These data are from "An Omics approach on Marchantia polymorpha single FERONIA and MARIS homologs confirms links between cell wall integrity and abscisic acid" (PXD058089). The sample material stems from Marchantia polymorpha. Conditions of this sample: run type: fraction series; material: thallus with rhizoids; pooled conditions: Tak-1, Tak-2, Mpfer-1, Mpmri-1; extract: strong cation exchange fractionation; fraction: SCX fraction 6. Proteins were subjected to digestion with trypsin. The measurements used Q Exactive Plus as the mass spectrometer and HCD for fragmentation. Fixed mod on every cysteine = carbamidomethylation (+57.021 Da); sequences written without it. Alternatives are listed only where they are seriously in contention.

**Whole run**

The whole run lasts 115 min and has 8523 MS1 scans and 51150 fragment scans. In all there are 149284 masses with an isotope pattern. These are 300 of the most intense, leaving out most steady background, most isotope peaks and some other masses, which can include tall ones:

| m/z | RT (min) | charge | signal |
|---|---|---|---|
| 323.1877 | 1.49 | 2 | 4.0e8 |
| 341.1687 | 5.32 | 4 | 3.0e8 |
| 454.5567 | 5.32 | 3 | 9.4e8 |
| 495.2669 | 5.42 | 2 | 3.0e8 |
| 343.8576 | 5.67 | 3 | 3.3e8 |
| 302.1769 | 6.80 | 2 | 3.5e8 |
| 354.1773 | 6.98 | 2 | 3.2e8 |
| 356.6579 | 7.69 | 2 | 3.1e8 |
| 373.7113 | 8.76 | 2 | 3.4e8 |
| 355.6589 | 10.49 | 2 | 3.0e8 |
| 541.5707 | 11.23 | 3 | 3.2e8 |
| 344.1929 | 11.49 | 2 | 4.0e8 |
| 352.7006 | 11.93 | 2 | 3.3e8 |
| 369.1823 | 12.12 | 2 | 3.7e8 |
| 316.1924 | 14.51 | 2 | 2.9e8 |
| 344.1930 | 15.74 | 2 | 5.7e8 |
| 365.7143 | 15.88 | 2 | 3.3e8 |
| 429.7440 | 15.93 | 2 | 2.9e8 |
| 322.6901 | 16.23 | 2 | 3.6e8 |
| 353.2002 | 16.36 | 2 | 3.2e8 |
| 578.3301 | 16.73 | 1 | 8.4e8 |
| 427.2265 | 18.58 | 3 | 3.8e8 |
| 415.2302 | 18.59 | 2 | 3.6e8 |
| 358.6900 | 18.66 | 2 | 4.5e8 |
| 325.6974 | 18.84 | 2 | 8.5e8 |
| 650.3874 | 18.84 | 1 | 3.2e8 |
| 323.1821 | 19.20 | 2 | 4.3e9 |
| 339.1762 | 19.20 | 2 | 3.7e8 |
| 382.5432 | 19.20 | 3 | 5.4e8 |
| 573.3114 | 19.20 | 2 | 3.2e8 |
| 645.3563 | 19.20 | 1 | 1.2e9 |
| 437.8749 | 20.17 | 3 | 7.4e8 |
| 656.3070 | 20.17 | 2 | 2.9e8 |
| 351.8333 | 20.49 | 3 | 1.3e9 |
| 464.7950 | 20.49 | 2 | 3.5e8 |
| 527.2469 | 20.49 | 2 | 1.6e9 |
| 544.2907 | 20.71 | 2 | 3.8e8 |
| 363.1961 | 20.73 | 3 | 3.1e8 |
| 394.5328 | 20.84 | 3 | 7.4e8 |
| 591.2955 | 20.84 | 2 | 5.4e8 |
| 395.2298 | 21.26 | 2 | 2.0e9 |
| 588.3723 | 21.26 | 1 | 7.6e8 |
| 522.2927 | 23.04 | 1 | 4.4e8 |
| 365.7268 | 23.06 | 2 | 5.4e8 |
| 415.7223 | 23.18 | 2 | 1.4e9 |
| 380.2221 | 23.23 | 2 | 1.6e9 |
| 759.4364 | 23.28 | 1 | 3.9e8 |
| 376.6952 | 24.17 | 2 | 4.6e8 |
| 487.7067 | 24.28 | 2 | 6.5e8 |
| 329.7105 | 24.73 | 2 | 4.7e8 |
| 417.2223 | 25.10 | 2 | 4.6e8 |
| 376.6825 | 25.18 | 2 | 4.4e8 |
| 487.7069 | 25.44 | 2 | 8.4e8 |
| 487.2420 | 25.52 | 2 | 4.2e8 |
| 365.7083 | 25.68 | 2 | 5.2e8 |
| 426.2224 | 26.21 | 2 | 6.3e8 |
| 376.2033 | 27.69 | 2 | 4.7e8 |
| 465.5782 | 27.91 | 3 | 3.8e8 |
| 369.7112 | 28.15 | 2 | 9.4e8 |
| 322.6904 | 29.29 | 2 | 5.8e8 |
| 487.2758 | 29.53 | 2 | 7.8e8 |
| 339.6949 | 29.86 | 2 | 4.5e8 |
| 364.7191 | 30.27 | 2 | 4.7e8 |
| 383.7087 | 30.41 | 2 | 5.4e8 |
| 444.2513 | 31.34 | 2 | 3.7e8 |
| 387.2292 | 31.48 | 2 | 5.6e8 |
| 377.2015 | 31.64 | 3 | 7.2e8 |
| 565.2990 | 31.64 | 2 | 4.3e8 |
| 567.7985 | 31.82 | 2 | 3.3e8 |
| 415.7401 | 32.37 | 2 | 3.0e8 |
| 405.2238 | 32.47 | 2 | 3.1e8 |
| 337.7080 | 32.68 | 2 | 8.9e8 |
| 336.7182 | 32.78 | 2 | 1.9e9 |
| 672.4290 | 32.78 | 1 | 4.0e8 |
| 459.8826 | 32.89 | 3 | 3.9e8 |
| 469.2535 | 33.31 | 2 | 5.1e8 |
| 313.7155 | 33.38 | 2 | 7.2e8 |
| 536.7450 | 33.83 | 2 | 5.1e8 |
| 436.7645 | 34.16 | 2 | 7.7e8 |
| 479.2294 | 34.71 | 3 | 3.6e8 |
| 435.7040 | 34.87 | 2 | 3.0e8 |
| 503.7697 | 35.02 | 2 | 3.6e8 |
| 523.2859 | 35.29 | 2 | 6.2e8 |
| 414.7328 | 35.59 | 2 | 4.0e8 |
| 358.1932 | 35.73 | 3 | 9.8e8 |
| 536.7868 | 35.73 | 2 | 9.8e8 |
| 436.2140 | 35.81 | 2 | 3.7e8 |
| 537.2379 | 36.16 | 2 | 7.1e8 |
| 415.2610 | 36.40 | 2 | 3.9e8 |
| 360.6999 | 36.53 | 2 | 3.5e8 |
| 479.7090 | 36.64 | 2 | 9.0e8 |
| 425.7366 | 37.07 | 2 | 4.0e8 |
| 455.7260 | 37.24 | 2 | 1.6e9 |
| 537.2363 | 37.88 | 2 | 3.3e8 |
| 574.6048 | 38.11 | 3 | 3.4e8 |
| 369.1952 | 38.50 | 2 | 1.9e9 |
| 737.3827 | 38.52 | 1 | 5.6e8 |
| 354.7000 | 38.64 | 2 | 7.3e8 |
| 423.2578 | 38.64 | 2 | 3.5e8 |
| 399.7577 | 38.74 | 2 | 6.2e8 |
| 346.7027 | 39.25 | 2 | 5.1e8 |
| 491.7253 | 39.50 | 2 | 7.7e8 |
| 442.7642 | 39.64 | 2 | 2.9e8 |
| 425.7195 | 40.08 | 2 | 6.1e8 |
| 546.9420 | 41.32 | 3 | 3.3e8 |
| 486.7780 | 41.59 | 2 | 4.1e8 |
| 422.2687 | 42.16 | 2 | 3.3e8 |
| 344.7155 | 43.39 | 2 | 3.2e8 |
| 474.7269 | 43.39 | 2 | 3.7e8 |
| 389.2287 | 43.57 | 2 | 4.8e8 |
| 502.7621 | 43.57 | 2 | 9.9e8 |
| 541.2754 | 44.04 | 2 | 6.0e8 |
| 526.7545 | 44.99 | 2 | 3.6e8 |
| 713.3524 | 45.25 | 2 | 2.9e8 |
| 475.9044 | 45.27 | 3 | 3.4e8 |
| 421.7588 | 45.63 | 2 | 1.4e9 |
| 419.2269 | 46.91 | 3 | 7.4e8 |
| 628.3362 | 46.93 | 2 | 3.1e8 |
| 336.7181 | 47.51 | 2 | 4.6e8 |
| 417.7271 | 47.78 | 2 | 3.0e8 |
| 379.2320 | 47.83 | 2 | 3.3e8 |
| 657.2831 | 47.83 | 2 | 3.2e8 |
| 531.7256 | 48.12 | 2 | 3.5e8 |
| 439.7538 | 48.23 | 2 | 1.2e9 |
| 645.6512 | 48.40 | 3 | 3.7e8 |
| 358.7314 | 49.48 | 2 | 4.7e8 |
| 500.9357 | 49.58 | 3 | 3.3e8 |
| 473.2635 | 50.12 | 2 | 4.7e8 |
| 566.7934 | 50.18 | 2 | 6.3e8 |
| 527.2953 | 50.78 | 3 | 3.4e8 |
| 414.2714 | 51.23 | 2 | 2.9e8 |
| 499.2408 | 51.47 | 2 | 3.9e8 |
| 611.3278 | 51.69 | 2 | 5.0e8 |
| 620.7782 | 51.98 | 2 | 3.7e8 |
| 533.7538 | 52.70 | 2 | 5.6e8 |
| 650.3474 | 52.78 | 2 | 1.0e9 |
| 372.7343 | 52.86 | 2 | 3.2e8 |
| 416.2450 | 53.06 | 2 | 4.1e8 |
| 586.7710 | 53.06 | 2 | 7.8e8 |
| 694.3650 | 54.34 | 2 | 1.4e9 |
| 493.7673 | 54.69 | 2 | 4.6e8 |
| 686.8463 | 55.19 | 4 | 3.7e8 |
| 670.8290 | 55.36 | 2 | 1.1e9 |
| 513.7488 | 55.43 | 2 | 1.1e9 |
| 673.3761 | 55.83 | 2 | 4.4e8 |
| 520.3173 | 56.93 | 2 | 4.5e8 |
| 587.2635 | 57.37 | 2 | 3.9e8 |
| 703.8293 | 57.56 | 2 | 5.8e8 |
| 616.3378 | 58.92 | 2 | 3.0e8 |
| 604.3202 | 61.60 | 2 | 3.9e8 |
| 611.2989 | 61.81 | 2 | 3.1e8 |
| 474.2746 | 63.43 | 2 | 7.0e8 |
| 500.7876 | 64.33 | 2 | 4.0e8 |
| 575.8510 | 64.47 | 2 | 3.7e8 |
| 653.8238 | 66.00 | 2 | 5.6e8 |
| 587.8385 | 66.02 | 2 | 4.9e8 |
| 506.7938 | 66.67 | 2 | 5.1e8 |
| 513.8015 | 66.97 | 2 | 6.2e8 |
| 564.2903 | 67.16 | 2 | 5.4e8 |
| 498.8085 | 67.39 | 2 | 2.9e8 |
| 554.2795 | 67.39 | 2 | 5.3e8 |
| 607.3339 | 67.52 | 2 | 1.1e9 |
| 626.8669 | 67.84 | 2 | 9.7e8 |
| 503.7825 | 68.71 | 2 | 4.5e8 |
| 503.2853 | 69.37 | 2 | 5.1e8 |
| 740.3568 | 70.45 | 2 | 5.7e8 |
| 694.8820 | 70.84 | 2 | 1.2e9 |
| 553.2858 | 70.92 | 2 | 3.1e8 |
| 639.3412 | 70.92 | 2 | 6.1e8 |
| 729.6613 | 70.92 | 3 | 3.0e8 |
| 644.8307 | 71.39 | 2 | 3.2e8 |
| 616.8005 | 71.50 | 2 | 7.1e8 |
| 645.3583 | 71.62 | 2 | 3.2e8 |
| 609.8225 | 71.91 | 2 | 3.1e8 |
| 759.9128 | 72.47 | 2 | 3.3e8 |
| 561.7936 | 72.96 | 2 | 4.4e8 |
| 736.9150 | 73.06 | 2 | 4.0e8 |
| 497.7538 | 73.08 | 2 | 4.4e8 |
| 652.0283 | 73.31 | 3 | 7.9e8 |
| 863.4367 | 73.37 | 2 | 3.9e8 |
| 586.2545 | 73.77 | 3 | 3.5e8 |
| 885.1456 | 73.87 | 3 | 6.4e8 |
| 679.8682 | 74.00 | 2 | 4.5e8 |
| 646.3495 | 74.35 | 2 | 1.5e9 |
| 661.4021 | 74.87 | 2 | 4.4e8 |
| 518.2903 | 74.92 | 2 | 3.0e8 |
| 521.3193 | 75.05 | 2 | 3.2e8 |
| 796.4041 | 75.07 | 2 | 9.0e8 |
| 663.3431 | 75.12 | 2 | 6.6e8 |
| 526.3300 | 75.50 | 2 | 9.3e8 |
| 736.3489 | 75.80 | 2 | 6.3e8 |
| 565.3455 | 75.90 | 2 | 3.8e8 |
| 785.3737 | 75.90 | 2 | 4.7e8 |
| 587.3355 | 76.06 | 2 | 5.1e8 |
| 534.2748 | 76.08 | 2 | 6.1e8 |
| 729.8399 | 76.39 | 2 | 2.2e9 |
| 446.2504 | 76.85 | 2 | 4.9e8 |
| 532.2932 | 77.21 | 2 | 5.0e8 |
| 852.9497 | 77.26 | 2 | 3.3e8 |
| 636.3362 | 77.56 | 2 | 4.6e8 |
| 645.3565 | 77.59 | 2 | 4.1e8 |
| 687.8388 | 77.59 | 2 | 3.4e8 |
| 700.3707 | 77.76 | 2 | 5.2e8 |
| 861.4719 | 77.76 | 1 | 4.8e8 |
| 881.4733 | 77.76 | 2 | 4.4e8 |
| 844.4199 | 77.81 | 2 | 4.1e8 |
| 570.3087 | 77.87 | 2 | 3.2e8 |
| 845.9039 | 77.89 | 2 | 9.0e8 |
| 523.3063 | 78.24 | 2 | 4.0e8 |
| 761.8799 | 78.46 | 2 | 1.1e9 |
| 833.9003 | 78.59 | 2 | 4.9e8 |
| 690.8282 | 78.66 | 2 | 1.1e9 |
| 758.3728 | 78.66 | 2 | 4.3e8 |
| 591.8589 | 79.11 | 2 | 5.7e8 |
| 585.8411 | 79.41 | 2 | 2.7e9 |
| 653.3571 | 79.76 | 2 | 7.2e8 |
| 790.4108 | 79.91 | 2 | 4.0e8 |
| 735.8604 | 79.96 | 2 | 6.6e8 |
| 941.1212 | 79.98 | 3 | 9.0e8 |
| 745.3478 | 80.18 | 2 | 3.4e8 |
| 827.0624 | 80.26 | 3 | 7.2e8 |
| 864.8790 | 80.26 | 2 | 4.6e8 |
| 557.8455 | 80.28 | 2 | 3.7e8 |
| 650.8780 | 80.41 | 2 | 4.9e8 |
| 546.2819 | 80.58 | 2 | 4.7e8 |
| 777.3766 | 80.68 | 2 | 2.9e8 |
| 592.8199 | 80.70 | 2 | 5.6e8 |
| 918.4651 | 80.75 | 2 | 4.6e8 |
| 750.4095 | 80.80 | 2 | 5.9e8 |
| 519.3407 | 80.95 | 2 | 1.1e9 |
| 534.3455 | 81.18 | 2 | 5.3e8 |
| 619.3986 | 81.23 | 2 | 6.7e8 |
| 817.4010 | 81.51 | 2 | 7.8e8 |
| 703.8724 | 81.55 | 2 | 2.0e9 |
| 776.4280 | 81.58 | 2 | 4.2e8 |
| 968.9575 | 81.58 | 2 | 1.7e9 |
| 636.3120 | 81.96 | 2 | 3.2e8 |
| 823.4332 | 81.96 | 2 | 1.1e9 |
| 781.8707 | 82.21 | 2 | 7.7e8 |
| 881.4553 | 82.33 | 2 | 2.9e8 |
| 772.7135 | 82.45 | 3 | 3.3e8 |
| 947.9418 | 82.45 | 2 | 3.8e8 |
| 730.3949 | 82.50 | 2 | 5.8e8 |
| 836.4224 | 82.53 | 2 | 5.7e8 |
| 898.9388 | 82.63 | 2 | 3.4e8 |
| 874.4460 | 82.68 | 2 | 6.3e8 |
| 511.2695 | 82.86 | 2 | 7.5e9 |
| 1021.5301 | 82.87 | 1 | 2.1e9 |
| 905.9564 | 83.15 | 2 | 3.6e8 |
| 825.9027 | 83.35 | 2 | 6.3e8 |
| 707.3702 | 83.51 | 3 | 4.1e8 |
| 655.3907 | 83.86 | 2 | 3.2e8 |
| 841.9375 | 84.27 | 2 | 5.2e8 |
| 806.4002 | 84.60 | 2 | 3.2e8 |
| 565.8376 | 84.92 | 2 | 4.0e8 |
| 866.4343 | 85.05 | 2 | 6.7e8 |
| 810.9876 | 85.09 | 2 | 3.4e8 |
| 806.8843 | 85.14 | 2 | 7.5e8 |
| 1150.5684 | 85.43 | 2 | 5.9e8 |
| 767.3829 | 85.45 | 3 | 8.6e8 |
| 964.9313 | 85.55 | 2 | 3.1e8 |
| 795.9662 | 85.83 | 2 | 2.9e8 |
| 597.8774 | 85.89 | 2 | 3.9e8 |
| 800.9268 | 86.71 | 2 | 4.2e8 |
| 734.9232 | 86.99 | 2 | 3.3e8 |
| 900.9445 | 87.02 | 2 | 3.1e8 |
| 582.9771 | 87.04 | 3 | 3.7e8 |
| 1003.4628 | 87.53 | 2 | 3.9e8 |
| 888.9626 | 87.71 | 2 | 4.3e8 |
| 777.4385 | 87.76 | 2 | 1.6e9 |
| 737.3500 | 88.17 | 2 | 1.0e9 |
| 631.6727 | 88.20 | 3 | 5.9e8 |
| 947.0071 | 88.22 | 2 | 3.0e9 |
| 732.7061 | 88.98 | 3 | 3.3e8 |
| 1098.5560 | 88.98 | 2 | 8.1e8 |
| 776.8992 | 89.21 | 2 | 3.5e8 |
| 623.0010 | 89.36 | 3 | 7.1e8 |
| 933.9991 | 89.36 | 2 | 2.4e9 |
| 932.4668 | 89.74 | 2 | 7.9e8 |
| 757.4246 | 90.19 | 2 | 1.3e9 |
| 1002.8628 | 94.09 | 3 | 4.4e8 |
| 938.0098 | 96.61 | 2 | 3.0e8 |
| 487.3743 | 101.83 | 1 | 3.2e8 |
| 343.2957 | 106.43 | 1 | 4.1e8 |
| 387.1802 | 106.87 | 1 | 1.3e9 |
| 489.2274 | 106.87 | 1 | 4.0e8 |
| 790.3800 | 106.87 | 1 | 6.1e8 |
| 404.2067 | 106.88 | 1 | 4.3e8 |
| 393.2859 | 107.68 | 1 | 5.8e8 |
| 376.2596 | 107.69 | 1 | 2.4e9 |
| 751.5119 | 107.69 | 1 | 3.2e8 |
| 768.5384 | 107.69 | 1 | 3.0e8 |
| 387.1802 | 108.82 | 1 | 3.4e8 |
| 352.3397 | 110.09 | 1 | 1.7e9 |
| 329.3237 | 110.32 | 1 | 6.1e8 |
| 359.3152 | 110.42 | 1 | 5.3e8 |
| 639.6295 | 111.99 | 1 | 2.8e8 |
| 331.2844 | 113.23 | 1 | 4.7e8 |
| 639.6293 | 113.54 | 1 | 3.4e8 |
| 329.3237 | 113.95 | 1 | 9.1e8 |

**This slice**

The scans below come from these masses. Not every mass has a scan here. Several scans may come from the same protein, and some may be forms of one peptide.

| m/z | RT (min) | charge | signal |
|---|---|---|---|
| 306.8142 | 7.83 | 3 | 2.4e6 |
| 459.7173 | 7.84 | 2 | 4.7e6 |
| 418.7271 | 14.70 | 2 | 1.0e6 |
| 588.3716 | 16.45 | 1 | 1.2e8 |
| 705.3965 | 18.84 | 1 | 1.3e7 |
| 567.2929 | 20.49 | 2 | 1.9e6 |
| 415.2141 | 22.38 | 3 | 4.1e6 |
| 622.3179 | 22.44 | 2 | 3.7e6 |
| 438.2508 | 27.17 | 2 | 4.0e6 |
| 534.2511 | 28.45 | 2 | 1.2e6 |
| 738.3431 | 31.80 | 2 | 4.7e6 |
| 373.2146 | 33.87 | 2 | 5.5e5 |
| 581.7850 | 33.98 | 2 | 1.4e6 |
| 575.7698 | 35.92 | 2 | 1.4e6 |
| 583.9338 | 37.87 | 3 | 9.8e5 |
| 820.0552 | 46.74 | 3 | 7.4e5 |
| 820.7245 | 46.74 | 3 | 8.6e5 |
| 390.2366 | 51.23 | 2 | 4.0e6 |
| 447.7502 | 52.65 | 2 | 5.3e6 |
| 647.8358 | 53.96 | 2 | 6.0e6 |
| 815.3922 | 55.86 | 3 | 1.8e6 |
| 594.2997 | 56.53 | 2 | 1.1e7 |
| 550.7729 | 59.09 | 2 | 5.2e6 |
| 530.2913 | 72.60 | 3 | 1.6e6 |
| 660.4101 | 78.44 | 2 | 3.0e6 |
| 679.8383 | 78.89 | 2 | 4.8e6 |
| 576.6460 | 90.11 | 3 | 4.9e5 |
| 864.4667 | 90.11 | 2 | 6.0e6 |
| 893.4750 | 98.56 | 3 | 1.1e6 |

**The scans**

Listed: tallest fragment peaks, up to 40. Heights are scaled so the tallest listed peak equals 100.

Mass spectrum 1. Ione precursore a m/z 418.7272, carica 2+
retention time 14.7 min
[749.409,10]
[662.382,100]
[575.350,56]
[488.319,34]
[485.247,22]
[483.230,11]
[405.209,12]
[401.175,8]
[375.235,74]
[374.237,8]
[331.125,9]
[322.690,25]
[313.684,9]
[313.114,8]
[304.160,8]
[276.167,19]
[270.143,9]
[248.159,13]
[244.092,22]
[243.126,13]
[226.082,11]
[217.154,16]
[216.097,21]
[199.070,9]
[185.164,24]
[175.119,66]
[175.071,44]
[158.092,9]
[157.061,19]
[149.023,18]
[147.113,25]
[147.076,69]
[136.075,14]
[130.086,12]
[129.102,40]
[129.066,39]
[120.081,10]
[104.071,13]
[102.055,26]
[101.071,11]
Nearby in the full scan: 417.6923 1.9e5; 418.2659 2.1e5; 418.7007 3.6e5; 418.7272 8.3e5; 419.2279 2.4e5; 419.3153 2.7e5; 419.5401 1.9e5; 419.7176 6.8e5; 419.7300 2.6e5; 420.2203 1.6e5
Best candidate: SSSSIVTR (prob. 0.99)
Protein: C-type lectin domain-containing protein (MARPO_3122s0001, A0A2R6VXK9)
Identified fragments: a2 147.076, b2-H2O 157.061, y1-NH3 158.092, b2 175.071, y1 175.119, b3-H2O 244.092, y2 276.167, y6-H2O²⁺ 322.690, b4-H2O 331.125, y3 375.235, y4 488.319, y5 575.350, y6 662.382, y7 749.409

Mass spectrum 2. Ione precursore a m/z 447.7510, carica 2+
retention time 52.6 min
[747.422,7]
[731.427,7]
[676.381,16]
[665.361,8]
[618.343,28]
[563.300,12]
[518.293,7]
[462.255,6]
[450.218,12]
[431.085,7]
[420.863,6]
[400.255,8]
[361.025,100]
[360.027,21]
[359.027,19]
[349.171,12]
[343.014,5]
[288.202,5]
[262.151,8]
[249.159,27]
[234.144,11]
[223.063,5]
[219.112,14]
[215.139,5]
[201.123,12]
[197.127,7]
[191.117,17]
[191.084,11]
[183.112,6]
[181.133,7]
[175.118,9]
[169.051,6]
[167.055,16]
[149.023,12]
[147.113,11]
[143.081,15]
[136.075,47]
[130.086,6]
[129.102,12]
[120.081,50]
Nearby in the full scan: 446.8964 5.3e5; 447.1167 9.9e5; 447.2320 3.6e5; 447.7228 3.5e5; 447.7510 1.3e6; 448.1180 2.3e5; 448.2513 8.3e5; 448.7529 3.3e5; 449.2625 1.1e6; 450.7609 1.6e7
Best candidate: FAIITDSK (prob. 0.99)
Protein: Alcohol dehydrogenase 4 (AXG93_215s1150, A0A176W181)
Identified fragments: immonium F 120.081, y1-H2O 129.102, y1-NH3 130.086, y1 147.113, a2 191.117, b2 219.112, y2 234.144, y3 349.171, y4 450.218, y5 563.300, y6 676.381, y7 747.422

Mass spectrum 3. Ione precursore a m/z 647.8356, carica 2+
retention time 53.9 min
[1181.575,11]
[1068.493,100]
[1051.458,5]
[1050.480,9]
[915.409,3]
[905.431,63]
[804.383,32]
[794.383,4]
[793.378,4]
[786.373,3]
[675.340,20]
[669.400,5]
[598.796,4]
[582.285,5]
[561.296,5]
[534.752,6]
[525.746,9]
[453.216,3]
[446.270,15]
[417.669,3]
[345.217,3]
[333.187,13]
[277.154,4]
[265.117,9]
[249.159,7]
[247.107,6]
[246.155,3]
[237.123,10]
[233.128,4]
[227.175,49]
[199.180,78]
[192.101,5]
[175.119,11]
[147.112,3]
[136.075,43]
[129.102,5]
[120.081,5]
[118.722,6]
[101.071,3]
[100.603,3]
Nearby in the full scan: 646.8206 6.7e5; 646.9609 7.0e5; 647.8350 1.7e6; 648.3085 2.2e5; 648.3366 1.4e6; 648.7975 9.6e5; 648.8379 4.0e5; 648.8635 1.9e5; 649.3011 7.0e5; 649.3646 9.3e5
Best candidate: ILYTENDISAR (prob. 0.99)
Protein: Peptidase M20 dimerisation domain-containing protein (AXG93_1062s1160, A0A176W4M9)
Identified fragments: immonium Y 136.075, y1 175.119, a2 199.180, b2 227.175, internal YT-CO 237.123, y2 246.155, internal YT-H2O 247.107, internal LY-CO 249.159, internal YT 265.117, internal LY 277.154, y3 333.187, y4 446.270, y8²⁺ 453.216, y9-H2O²⁺ 525.746, y9²⁺ 534.752, y5 561.296, y10-H2O²⁺ 582.285, y6 675.340, y7-H2O 786.373, y7 804.383, y8 905.431, y9-H2O 1050.480, y9-NH3 1051.458, y9 1068.493, y10 1181.575

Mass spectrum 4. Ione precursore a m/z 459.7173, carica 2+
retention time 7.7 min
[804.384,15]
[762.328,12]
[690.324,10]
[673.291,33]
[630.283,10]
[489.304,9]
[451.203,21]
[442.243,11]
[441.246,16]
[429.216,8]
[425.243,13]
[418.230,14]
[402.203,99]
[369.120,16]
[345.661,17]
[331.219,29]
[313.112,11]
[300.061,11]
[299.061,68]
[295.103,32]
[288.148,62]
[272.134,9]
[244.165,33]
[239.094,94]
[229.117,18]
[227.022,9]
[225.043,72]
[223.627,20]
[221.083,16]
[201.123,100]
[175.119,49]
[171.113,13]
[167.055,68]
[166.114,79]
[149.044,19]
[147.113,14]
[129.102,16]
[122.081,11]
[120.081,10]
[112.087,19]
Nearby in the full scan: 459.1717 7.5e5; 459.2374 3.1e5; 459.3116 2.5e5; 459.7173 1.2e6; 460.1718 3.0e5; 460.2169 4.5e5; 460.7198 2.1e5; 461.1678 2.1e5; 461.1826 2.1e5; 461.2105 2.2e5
Best candidate: DIDEDRR (prob. 0.90)
Protein: Peptidase M20 dimerisation domain-containing protein (AXG93_1062s1160, A0A176W4M9)
Identified fragments: immonium R-NH3 112.087, y1 175.119, a2 201.123, b2 229.117, y4²⁺ 288.148, y2 331.219, y5²⁺ 345.661, y6²⁺ 402.203, y3-NH3 429.216, p-NH3²⁺ 451.203, y5-NH3 673.291

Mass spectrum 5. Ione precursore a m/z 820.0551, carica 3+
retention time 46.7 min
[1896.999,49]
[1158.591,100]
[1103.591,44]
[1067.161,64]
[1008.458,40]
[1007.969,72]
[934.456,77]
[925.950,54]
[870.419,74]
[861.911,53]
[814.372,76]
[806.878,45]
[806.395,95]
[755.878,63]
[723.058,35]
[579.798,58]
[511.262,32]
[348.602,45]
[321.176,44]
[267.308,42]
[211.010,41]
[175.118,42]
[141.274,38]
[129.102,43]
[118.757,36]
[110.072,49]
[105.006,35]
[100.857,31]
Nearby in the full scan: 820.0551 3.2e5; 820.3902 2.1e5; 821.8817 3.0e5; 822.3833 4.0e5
Best candidate: IGSGEM(ox)QQTASGHPNTPDVTLSSK (prob. 0.90)
Protein: Mediator complex subunit 15 KIX domain-containing protein (AXG93_1976s1060, A0A176VEU0)
Identified fragments: immonium H 110.072, y1-H2O 129.102, y3 321.176, y11²⁺ 579.798, y15²⁺ 755.878, y16²⁺ 806.395, p-NH3³⁺ 814.372, y17-NH3²⁺ 861.911, y17²⁺ 870.419, y18-NH3²⁺ 925.950, y18²⁺ 934.456, y19²⁺ 1007.969, y11 1158.591

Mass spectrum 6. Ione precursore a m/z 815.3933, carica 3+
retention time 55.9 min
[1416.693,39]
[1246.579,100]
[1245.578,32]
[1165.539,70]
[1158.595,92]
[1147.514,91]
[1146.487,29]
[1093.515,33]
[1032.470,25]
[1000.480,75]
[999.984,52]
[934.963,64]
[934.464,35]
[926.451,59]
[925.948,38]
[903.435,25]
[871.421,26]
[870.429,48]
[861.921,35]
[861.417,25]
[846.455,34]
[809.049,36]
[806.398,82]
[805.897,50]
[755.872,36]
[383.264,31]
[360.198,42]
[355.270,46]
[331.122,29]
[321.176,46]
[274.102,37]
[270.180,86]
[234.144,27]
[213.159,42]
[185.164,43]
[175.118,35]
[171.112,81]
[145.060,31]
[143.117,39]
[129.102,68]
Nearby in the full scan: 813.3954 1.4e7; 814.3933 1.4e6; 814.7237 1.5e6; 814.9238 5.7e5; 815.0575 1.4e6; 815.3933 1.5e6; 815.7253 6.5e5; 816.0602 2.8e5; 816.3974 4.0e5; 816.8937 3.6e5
Best candidate: IGSGEMQQTASGHPNTPDVTLSSK via the M+2 peak (prob. 0.90)
Protein: Mediator complex subunit 15 KIX domain-containing protein (AXG93_1976s1060, A0A176VEU0)
Identified fragments: y1-H2O 129.102, a2 143.117, internal GS 145.060, b2 171.112, y2 234.144, internal SGE 274.102, y3 321.176, internal GSGE 331.122, y15²⁺ 755.872, y16²⁺ 806.398, p-NH3³⁺ 809.049, y8 846.455, y17-H2O²⁺ 861.417, y17-NH3²⁺ 861.921, y17²⁺ 870.429, y18-NH3²⁺ 925.948, y18-NH3²⁺ iso1 926.451, y18²⁺ 934.464, y18²⁺ iso1 934.963, y19²⁺ 999.984, y19²⁺ iso1 1000.480, y11 1158.595

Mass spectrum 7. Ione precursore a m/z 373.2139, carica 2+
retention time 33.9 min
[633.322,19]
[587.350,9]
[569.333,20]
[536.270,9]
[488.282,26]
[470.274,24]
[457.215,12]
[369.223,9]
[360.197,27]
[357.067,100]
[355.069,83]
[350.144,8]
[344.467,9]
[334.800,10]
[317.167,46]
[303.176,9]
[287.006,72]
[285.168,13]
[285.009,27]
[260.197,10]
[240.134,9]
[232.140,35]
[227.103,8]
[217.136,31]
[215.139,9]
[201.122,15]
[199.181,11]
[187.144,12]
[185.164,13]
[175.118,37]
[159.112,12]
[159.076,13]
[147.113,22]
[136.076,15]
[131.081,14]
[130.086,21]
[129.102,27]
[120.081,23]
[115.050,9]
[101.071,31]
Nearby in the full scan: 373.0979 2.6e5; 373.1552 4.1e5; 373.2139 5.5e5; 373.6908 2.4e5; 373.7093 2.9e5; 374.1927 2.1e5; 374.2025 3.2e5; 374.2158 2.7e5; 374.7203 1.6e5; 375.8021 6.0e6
Best candidate: no peptide assigned

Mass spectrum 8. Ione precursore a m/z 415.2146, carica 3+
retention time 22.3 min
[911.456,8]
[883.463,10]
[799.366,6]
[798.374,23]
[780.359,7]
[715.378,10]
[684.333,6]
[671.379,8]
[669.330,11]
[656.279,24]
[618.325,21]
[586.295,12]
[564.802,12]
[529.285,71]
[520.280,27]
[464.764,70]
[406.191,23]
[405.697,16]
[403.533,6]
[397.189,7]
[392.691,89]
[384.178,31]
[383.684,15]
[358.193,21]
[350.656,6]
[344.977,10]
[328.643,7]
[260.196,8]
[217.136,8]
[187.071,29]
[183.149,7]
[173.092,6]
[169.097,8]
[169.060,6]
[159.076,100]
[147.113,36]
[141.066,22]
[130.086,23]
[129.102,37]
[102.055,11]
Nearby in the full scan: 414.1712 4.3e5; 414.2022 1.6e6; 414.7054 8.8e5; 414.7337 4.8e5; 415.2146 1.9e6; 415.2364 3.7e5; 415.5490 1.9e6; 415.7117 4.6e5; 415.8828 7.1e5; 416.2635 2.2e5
Best candidate: DAETRPEANIK (prob. 0.99)
Protein: Uncharacterized protein (Mp_1g01930, A0AAF6AKJ1)
Identified fragments: immonium E 102.055, y1-H2O 129.102, y1-NH3 130.086, y1 147.113, a2 159.076, b2-H2O 169.060, b2 187.071, y2 260.196, y8²⁺ 464.764, y9-H2O²⁺ 520.280, y9²⁺ 529.285, y10²⁺ 564.802

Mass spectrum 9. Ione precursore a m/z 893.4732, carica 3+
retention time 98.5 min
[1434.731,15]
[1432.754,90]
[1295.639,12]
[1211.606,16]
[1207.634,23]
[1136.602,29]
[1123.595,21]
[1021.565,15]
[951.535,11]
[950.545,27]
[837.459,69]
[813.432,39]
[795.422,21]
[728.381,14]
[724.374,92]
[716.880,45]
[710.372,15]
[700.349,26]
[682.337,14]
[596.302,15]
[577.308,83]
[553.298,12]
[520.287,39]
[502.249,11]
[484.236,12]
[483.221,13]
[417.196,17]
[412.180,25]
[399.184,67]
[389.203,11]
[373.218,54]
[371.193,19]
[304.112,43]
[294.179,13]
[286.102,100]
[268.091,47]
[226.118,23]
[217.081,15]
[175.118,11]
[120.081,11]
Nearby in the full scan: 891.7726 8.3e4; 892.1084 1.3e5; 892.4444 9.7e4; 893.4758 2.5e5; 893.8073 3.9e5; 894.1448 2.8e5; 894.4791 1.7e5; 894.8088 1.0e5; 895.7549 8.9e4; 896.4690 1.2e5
Best candidate: unknown

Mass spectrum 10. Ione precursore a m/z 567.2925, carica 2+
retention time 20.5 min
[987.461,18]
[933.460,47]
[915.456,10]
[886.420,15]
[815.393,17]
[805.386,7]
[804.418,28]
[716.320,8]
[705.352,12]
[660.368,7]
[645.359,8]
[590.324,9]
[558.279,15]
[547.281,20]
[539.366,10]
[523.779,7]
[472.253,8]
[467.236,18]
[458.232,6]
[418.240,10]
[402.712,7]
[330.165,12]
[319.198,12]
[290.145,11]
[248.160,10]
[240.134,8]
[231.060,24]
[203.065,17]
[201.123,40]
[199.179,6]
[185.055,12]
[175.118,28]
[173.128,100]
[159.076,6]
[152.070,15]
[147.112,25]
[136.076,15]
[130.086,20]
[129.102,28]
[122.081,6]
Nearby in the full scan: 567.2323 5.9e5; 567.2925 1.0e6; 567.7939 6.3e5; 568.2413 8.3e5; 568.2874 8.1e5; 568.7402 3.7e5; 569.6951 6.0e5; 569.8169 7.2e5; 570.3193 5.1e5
Best candidate: SLEVDRDATK (prob. 0.99)
Protein: HslU--HslV peptidase (Mp_6g16250, A0AAF6BSM5)
Identified fragments: y1-H2O 129.102, y1-NH3 130.086, y1 147.112, a2 173.128, b2 201.123, y2 248.160, y3 319.198, b3 330.165, y7²⁺ 402.712, y8-H2O²⁺ 458.232, y8²⁺ 467.236, y9²⁺ 523.779, p-H2O²⁺ 558.279, y5 590.324, y6 705.352, y7 804.418, b7 815.393, b8 886.420, y8-H2O 915.456, y8 933.460, b9 987.461

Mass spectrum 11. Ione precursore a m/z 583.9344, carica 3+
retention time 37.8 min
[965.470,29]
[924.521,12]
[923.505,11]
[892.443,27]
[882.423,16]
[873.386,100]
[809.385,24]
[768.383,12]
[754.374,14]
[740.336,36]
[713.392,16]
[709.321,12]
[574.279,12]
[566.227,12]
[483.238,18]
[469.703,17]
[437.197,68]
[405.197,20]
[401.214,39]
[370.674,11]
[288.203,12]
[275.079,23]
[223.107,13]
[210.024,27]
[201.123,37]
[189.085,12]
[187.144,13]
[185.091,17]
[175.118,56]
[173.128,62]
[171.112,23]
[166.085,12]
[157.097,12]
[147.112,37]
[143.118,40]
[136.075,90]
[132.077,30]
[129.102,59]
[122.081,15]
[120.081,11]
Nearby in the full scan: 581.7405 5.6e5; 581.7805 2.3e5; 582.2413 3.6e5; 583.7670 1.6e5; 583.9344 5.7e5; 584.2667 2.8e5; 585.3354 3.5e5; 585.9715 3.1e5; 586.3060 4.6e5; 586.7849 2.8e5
Best candidate: unidentified

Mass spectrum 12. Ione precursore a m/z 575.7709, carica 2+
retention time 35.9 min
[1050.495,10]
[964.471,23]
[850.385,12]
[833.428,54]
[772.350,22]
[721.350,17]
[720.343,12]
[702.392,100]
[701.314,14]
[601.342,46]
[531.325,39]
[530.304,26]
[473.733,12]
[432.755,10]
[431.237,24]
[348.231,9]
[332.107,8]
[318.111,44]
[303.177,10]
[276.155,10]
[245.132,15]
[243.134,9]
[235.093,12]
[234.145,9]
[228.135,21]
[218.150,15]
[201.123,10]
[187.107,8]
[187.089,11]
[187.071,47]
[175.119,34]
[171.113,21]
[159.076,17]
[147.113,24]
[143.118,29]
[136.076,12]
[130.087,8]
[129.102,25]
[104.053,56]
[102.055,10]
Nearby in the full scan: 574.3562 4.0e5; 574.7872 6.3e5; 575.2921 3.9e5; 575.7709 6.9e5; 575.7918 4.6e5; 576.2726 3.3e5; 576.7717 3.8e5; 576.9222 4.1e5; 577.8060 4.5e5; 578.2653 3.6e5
Best candidate: GEMMTAVQQR (prob. 0.99)
Protein: RRM domain-containing protein (Mp_3g08570, A0AAF6AYQ5)
Identified fragments: immonium E 102.055, immonium M 104.053, internal AV-CO 143.118, a2 159.076, internal AV 171.113, y1 175.119, b2 187.071, internal VQ 228.135, y2 303.177, b3 318.111, y3 431.237, y8-H2O²⁺ 473.733, y4 530.304, y5 601.342, y6 702.392, y7 833.428, y8 964.471

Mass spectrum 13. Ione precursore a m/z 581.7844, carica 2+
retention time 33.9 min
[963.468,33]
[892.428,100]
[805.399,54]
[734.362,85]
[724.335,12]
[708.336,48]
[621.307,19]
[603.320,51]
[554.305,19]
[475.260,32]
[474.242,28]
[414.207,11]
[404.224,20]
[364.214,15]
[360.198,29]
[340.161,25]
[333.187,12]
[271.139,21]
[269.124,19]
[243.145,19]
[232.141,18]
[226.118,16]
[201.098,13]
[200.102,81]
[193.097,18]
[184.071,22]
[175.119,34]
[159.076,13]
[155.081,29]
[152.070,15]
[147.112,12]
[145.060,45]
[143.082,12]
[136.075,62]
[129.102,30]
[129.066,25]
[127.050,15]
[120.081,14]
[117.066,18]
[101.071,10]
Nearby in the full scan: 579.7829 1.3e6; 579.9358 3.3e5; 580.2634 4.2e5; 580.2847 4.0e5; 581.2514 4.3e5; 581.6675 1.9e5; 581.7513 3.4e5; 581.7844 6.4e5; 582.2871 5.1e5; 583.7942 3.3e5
Best candidate: AGAASAMQAAASR (prob. 0.99)
Protein: SMP domain-containing protein (AXG93_4577s1030, A0A176W6I1)
Identified fragments: a2 101.071, b2 129.066, internal AA 143.082, internal AS 159.076, y1 175.119, b3 200.102, a4 243.145, b4 271.139, y3 333.187, b5-H2O 340.161, y4 404.224, y5 475.260, y6 603.320, y7 734.362, y8 805.399, y9 892.428, y10 963.468

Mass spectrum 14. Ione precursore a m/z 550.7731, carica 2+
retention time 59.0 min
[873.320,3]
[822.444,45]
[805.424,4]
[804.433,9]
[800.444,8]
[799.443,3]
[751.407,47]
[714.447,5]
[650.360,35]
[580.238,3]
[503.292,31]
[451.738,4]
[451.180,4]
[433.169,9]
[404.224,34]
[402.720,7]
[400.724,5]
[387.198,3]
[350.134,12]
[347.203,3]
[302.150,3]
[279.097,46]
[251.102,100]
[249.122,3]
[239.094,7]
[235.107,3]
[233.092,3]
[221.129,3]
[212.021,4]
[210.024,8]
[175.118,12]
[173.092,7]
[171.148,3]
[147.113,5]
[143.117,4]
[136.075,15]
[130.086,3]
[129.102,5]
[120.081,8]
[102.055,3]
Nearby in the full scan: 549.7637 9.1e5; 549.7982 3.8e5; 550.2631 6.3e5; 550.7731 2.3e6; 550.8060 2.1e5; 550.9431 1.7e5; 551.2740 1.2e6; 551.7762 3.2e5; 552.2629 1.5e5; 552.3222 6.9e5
Best candidate: DYATFVGTAR (prob. 0.99)
Protein: E2 ubiquitin-conjugating enzyme (AXG93_1162s1180, A0A176WSI8)
Identified fragments: immonium F 120.081, immonium Y 136.075, internal AT 173.092, y1 175.118, internal TF-CO 221.129, internal YA 235.107, internal TF 249.122, a2 251.102, b2 279.097, y3 347.203, b3 350.134, y4-NH3 387.198, y8-H2O²⁺ 402.720, y4 404.224, b4-H2O 433.169, b4 451.180, y5 503.292, b5-H2O 580.238, y6 650.360, y7 751.407, y8-H2O 804.433, y8-NH3 805.424, y8 822.444

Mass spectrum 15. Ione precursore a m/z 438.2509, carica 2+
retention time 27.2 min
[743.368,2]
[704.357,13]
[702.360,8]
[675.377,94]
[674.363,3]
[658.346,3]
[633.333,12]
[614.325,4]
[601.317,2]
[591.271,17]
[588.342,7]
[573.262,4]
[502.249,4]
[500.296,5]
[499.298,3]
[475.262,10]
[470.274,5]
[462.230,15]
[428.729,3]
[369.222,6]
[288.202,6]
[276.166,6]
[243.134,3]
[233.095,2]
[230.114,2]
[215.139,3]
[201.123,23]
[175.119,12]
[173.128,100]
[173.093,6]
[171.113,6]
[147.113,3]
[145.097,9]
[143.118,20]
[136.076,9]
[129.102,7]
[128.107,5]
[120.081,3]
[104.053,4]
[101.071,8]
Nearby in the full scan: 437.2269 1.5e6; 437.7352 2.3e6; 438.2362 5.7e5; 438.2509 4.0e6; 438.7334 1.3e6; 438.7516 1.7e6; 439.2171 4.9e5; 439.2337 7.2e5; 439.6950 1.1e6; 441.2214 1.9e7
Best candidate: TVSLTQAR (prob. 0.65)
Protein: EF-hand domain-containing protein (AXG93_4031s1050, A0A176WFJ5), if the peptide is right
Identified fragments: immonium Q 101.071, a2 173.128, y1 175.119, b2 201.123, internal LT 215.139, internal TQ 230.114, y4 475.262, y5 588.342, y6-NH3 658.346, y6 675.377

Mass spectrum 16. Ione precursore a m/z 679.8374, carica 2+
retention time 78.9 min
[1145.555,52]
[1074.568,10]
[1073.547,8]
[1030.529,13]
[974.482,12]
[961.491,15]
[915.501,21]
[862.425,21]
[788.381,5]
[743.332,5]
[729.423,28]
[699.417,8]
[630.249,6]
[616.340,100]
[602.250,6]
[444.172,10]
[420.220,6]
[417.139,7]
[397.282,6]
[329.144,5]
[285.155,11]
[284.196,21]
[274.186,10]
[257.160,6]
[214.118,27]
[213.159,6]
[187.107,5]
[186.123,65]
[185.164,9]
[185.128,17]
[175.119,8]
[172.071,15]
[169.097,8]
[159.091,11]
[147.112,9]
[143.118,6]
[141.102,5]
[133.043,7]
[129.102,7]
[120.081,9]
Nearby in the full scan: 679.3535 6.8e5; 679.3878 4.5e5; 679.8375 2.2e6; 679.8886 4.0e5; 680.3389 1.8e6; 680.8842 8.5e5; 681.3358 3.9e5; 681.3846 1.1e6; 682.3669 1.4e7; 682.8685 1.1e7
Best candidate: NVDDWLPVTGSR (prob. 0.99)
Protein: Amino acid transporter transmembrane domain-containing protein (AXG93_3457s1440, A0A176VZK5)
Identified fragments: immonium W 159.091, y1 175.119, a2 186.123, b2 214.118, b3 329.144, internal DDW 417.139, y4 420.220, b4 444.172, y6 616.340, b5 630.249, y7 729.423, b6 743.332, y8 915.501, y9 1030.529, y10 1145.555

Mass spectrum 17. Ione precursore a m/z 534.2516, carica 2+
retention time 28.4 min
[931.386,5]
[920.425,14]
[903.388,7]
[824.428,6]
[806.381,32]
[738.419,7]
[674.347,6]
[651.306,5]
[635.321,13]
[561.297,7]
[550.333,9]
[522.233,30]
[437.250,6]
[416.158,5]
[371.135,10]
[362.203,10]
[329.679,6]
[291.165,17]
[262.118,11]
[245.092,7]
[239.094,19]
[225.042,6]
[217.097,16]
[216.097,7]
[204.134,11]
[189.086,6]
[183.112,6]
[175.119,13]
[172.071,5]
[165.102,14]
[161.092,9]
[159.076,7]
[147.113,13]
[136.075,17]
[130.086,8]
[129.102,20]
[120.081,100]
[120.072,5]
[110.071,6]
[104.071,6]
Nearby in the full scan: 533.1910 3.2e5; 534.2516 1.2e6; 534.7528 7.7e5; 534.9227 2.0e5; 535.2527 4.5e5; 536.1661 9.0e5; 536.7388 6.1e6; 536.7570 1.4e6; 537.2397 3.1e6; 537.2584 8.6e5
Best candidate: FNGNICASGK (prob. 0.99)
Protein: C-type lectin domain-containing protein (MARPO_3122s0001, A0A2R6VXK9)
Identified fragments: immonium F 120.081, y1-H2O 129.102, y1-NH3 130.086, y1 147.113, internal AS 159.076, internal NG 172.071, y2 204.134, internal ASG 216.097, b2-NH3 245.092, b2 262.118, y3 291.165, y4 362.203, b4-NH3 416.158, y5 522.233, y6 635.321, y8 806.381, y9 920.425

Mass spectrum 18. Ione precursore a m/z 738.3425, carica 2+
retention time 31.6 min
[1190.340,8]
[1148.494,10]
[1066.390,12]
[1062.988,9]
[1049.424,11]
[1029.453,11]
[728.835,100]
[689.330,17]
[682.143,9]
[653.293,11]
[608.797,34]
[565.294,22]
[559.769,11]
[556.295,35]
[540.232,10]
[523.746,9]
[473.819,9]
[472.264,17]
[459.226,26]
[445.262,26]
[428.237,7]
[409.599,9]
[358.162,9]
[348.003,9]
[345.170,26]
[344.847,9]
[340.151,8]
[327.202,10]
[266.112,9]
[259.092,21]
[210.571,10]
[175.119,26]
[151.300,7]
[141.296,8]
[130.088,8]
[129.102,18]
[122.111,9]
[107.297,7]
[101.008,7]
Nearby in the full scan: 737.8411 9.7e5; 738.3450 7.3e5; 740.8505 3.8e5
Best candidate: not identified

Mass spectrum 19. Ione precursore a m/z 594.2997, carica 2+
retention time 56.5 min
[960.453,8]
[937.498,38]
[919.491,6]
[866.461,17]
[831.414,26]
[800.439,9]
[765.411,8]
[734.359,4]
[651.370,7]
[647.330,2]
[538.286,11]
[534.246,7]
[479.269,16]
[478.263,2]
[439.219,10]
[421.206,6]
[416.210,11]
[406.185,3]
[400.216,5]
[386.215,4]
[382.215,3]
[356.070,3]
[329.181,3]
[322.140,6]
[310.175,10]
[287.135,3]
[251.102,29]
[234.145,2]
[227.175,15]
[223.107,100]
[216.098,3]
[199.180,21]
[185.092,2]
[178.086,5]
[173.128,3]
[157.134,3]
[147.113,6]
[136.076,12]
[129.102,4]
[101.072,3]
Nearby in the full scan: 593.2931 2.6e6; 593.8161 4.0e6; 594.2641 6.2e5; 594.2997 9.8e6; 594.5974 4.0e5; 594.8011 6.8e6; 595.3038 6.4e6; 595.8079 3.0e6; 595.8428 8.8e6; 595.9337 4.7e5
Best candidate: SYATNIVEYK (prob. 0.99)
Protein: Uncharacterized protein (Mp_1g01930, A0AAF6AKJ1)
Identified fragments: y1-H2O 129.102, immonium Y 136.076, y1 147.113, internal TN 216.098, a2 223.107, b2 251.102, internal ATN 287.135, y2 310.175, b3 322.140, internal TNI 329.181, internal ATNI 400.216, y3-H2O 421.206, y3 439.219, y4 538.286, y5 651.370, y6 765.411, y7 866.461, y8-H2O 919.491, y8 937.498
Looks chimeric with: LLEPSLQCAR [z=2] - b2 227.175, y3 406.185, y4 534.246, y5 647.330, y6 734.359, y7 831.414, y8 960.453

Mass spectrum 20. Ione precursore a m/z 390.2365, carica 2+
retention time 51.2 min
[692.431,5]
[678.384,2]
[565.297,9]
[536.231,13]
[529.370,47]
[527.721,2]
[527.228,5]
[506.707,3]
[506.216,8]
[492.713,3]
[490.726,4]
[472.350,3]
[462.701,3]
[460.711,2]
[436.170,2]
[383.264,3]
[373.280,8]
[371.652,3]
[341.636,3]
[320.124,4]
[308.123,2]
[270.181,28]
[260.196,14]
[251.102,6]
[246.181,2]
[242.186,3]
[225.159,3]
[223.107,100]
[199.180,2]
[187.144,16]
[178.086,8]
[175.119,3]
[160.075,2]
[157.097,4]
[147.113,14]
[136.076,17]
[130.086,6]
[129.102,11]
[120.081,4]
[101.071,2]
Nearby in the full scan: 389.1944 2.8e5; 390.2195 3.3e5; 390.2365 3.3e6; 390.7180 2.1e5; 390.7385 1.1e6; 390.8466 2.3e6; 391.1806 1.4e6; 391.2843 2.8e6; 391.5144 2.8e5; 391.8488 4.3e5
Best candidate: SYGVLLK (prob. 0.99)
Protein: Uncharacterized protein (AXG93_592s1000, A0A176VCY6)
Identified fragments: y1-H2O 129.102, y1-NH3 130.086, immonium Y 136.076, y1 147.113, internal GV 157.097, a2 223.107, y2-H2O 242.186, b2 251.102, y2 260.196, internal GVL 270.181, b3 308.123, y3 373.280, internal GVLL 383.264, y4 472.350, y5 529.370, y6 692.431

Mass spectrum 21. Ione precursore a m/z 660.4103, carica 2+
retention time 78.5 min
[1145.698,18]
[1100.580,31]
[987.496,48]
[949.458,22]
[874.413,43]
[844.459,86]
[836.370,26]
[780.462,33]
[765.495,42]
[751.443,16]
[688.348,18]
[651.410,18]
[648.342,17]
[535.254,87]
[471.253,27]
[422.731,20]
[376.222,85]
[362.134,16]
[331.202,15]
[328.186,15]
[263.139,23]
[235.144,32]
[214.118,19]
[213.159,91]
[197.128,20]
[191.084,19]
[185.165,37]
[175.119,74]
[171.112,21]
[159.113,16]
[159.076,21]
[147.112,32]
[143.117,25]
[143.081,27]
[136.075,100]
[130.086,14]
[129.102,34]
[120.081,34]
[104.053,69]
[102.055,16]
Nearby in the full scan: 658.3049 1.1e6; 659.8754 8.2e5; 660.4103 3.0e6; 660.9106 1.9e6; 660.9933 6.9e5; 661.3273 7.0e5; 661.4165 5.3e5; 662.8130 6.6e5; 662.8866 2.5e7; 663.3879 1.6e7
Best candidate: (ac)-ATIARPVPIALR (prob. 0.90)
Protein: Uncharacterized protein (AXG93_592s1000, A0A176VCY6)
Identified fragments: y1 175.119, b3 328.186, b7²⁺ 376.222, p-H2O²⁺ 651.410, b7 751.443, y7 765.495, b11 1145.698
Looks chimeric with: ASMSSDSDVILADVNHYR [z=3] - b2 159.076, y5 688.348, y7 874.413, y8 987.496, y9 1100.580

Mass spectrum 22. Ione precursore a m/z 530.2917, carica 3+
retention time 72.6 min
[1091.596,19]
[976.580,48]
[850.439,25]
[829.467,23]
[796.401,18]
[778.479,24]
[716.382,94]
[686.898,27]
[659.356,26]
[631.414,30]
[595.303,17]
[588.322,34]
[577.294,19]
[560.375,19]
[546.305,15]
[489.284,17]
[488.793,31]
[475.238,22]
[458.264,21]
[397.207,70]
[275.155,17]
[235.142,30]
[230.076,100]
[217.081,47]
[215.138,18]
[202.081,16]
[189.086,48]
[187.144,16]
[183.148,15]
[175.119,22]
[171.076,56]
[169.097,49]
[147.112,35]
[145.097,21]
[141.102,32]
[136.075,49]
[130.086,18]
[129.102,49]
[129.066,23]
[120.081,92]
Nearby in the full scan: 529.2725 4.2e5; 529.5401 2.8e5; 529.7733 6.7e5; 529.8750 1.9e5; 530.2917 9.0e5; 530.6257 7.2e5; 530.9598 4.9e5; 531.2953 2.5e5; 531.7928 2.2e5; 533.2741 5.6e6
Best candidate: TDPALDPTFATALKK (prob. 0.99)
Protein: Peroxidase (AXG93_4877s1240, A0A176WBL8)
Identified fragments: immonium F 120.081, y1-H2O 129.102, y1-NH3 130.086, y1 147.112, a2 189.086, b2 217.081, internal DPAL 397.207, y13³⁺ 458.264, y9²⁺ 488.793, y10²⁺ 546.305, y5 560.375, internal PALDPT 595.303, y6 631.414, y13²⁺ 686.898, y7 778.479, y9 976.580

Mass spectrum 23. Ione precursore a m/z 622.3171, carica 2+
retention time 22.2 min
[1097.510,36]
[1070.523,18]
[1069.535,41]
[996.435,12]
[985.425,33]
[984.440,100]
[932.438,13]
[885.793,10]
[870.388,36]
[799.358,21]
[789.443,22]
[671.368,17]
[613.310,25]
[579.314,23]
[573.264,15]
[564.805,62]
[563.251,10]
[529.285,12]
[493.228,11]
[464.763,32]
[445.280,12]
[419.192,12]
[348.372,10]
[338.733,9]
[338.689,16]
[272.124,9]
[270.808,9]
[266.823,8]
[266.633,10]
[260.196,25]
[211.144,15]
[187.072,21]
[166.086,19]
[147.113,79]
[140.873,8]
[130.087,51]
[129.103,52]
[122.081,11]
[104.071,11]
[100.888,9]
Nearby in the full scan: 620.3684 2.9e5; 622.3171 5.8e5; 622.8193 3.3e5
The same neutral mass as scan 8, in a different charge state and at about the same time. Recurring here: scan 8's b2, y1, y2, y8²⁺, y9²⁺ and y10²⁺.
Best candidate: DAETRPEANIK (prob. 0.99)
Protein: Uncharacterized protein (Mp_1g01930, A0AAF6AKJ1)
Identified fragments: y1-H2O 129.103, y1-NH3 130.087, y1 147.113, b2 187.072, y2 260.196, y4 445.280, y8²⁺ 464.763, y9²⁺ 529.285, y10²⁺ 564.805, b5 573.264, p-H2O²⁺ 613.310, y6 671.368, b7 799.358, b8 870.388, b9 984.440, b10 1097.510

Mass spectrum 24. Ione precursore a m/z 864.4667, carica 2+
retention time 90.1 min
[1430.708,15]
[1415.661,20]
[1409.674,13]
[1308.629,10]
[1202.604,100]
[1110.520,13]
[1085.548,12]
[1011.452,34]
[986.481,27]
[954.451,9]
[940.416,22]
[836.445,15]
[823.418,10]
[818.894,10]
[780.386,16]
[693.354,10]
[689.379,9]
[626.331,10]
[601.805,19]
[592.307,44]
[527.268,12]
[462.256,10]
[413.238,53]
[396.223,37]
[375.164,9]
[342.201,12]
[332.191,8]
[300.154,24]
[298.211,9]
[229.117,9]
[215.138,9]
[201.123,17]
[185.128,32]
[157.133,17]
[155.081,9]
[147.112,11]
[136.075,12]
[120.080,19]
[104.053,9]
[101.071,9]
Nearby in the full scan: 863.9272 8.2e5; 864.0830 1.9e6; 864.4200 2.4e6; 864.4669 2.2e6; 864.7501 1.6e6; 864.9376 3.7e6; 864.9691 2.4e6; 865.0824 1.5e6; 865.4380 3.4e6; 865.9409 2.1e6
Best candidate: ALIDLPNMDAETIALK (prob. 0.90)
Protein: HslU--HslV peptidase (Mp_6g16250, A0AAF6BSM5)
Identified fragments: immonium M 104.053, y1 147.112, a2 157.133, b2 185.128, b3 298.211, internal LID 342.201, b4 413.238, y11²⁺ 601.805, y11 1202.604, y13 1430.708
Looks chimeric with: ISIGSDAVYAAEEYLK [z=2] - b2 201.123, y7 823.418, y8 986.481, y9 1085.548, y13 1415.661

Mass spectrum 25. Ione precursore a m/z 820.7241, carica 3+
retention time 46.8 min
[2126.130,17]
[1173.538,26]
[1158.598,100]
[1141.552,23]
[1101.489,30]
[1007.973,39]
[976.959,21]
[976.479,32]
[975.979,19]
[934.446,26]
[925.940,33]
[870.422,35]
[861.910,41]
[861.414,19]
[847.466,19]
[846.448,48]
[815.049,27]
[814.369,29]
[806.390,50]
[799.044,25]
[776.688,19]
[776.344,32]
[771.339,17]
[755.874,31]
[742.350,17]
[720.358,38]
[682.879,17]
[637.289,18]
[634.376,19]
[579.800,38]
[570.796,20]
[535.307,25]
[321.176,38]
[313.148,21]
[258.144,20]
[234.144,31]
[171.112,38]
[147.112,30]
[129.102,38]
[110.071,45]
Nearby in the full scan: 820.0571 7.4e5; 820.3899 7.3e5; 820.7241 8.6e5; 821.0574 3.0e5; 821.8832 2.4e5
Best candidate: IGSGEM(ox)QQTASGHPNTPDVTLSSK via the M+2 peak (prob. 0.99)
Protein: Mediator complex subunit 15 KIX domain-containing protein (AXG93_1976s1060, A0A176VEU0)
Identified fragments: immonium H 110.071, y1-H2O 129.102, y1 147.112, b2 171.112, y2 234.144, b3 258.144, internal PNT 313.148, y3 321.176, y5 535.307, y11-H2O²⁺ 570.796, y11²⁺ 579.800, y6 634.376, y14²⁺ 720.358, y15²⁺ 755.874, y16²⁺ 806.390, p-NH3³⁺ 814.369, y8 846.448, y17-H2O²⁺ 861.414, y17-NH3²⁺ 861.910, y17²⁺ 870.422, y18-NH3²⁺ 925.940, y18²⁺ 934.446, y19-CH4SO²⁺ 975.979, y19-CH4SO²⁺ iso1 976.479, y19²⁺ 1007.973, y11 1158.598

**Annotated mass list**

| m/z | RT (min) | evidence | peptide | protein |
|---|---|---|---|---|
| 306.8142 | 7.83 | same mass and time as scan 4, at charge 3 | DIDEDRR | Peptidase M20 dimerisation domain-containing protein (A0A176W4M9) |
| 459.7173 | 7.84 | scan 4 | DIDEDRR | Peptidase M20 dimerisation domain-containing protein (A0A176W4M9) |
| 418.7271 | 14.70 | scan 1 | SSSSIVTR | C-type lectin domain-containing protein (A0A2R6VXK9) |
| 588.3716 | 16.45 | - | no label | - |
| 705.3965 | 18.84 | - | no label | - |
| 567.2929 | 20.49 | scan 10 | SLEVDRDATK | HslU--HslV peptidase (A0AAF6BSM5) |
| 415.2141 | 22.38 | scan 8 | DAETRPEANIK | Uncharacterized protein (A0AAF6AKJ1) |
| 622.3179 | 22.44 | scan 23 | DAETRPEANIK | Uncharacterized protein (A0AAF6AKJ1) |
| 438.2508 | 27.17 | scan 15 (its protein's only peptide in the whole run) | TVSLTQAR (uncertain) | EF-hand domain-containing protein (A0A176WFJ5), if the peptide is right (rests on one peptide) |
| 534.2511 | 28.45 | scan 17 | FNGNICASGK | C-type lectin domain-containing protein (A0A2R6VXK9) |
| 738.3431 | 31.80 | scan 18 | no label | - |
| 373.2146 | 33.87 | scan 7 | no label | - |
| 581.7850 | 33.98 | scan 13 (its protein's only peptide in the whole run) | AGAASAMQAAASR | SMP domain-containing protein (A0A176W6I1) (rests on one peptide) |
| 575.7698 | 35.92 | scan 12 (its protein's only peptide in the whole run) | GEMMTAVQQR | RRM domain-containing protein (A0AAF6AYQ5) (rests on one peptide) |
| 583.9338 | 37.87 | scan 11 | no label | - |
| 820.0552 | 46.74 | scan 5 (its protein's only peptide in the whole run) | IGSGEM(ox)QQTASGHPNTPDVTLSSK | Mediator complex subunit 15 KIX domain-containing protein (A0A176VEU0) (rests on one peptide) |
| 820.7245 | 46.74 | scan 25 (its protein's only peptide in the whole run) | IGSGEM(ox)QQTASGHPNTPDVTLSSK via the M+2 peak | Mediator complex subunit 15 KIX domain-containing protein (A0A176VEU0) (rests on one peptide) |
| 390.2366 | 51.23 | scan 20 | SYGVLLK | Uncharacterized protein (A0A176VCY6) |
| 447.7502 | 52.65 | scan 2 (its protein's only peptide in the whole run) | FAIITDSK | Alcohol dehydrogenase 4 (A0A176W181) (rests on one peptide) |
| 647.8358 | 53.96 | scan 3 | ILYTENDISAR | Peptidase M20 dimerisation domain-containing protein (A0A176W4M9) |
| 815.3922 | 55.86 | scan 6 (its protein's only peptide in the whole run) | IGSGEMQQTASGHPNTPDVTLSSK via the M+2 peak | Mediator complex subunit 15 KIX domain-containing protein (A0A176VEU0) (rests on one peptide) |
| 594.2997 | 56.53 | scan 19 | SYATNIVEYK | Uncharacterized protein (A0AAF6AKJ1) |
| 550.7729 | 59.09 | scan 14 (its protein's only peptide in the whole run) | DYATFVGTAR | E2 ubiquitin-conjugating enzyme (A0A176WSI8) (rests on one peptide) |
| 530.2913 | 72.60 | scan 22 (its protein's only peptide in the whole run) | TDPALDPTFATALKK | Peroxidase (A0A176WBL8) (rests on one peptide) |
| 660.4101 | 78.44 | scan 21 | (ac)-ATIARPVPIALR | Uncharacterized protein (A0A176VCY6) |
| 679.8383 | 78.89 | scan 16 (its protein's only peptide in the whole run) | NVDDWLPVTGSR | Amino acid transporter transmembrane domain-containing protein (A0A176VZK5) (rests on one peptide) |
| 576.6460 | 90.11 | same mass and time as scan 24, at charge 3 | ALIDLPNMDAETIALK | HslU--HslV peptidase (A0AAF6BSM5) |
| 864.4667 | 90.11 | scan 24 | ALIDLPNMDAETIALK | HslU--HslV peptidase (A0AAF6BSM5) |
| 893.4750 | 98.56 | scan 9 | no label | - |

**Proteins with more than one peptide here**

- Scans 1 and 17: 2 peptides of C-type lectin domain-containing protein (MARPO_3122s0001, A0A2R6VXK9). These scans cover residues 72-79 and 93-102 of its 207 residues.
- Scans 3 and 4: 2 peptides of Peptidase M20 dimerisation domain-containing protein (AXG93_1062s1160, A0A176W4M9). These scans cover residues 74-84 and 340-346 of its 671 residues.
- Scans 8, 19 and 23: 2 peptides of Uncharacterized protein (Mp_1g01930, A0AAF6AKJ1). These scans cover residues 20-30 and 138-147 of its 298 residues.
- Scans 10 and 24: 2 peptides of HslU--HslV peptidase (Mp_6g16250, A0AAF6BSM5). These scans cover residues 191-206 and 234-243 of its 261 residues.
- Scans 20 and 21: 2 peptides of Uncharacterized protein (AXG93_592s1000, A0A176VCY6). These scans cover residues 2-13 and 120-126 of its 286 residues.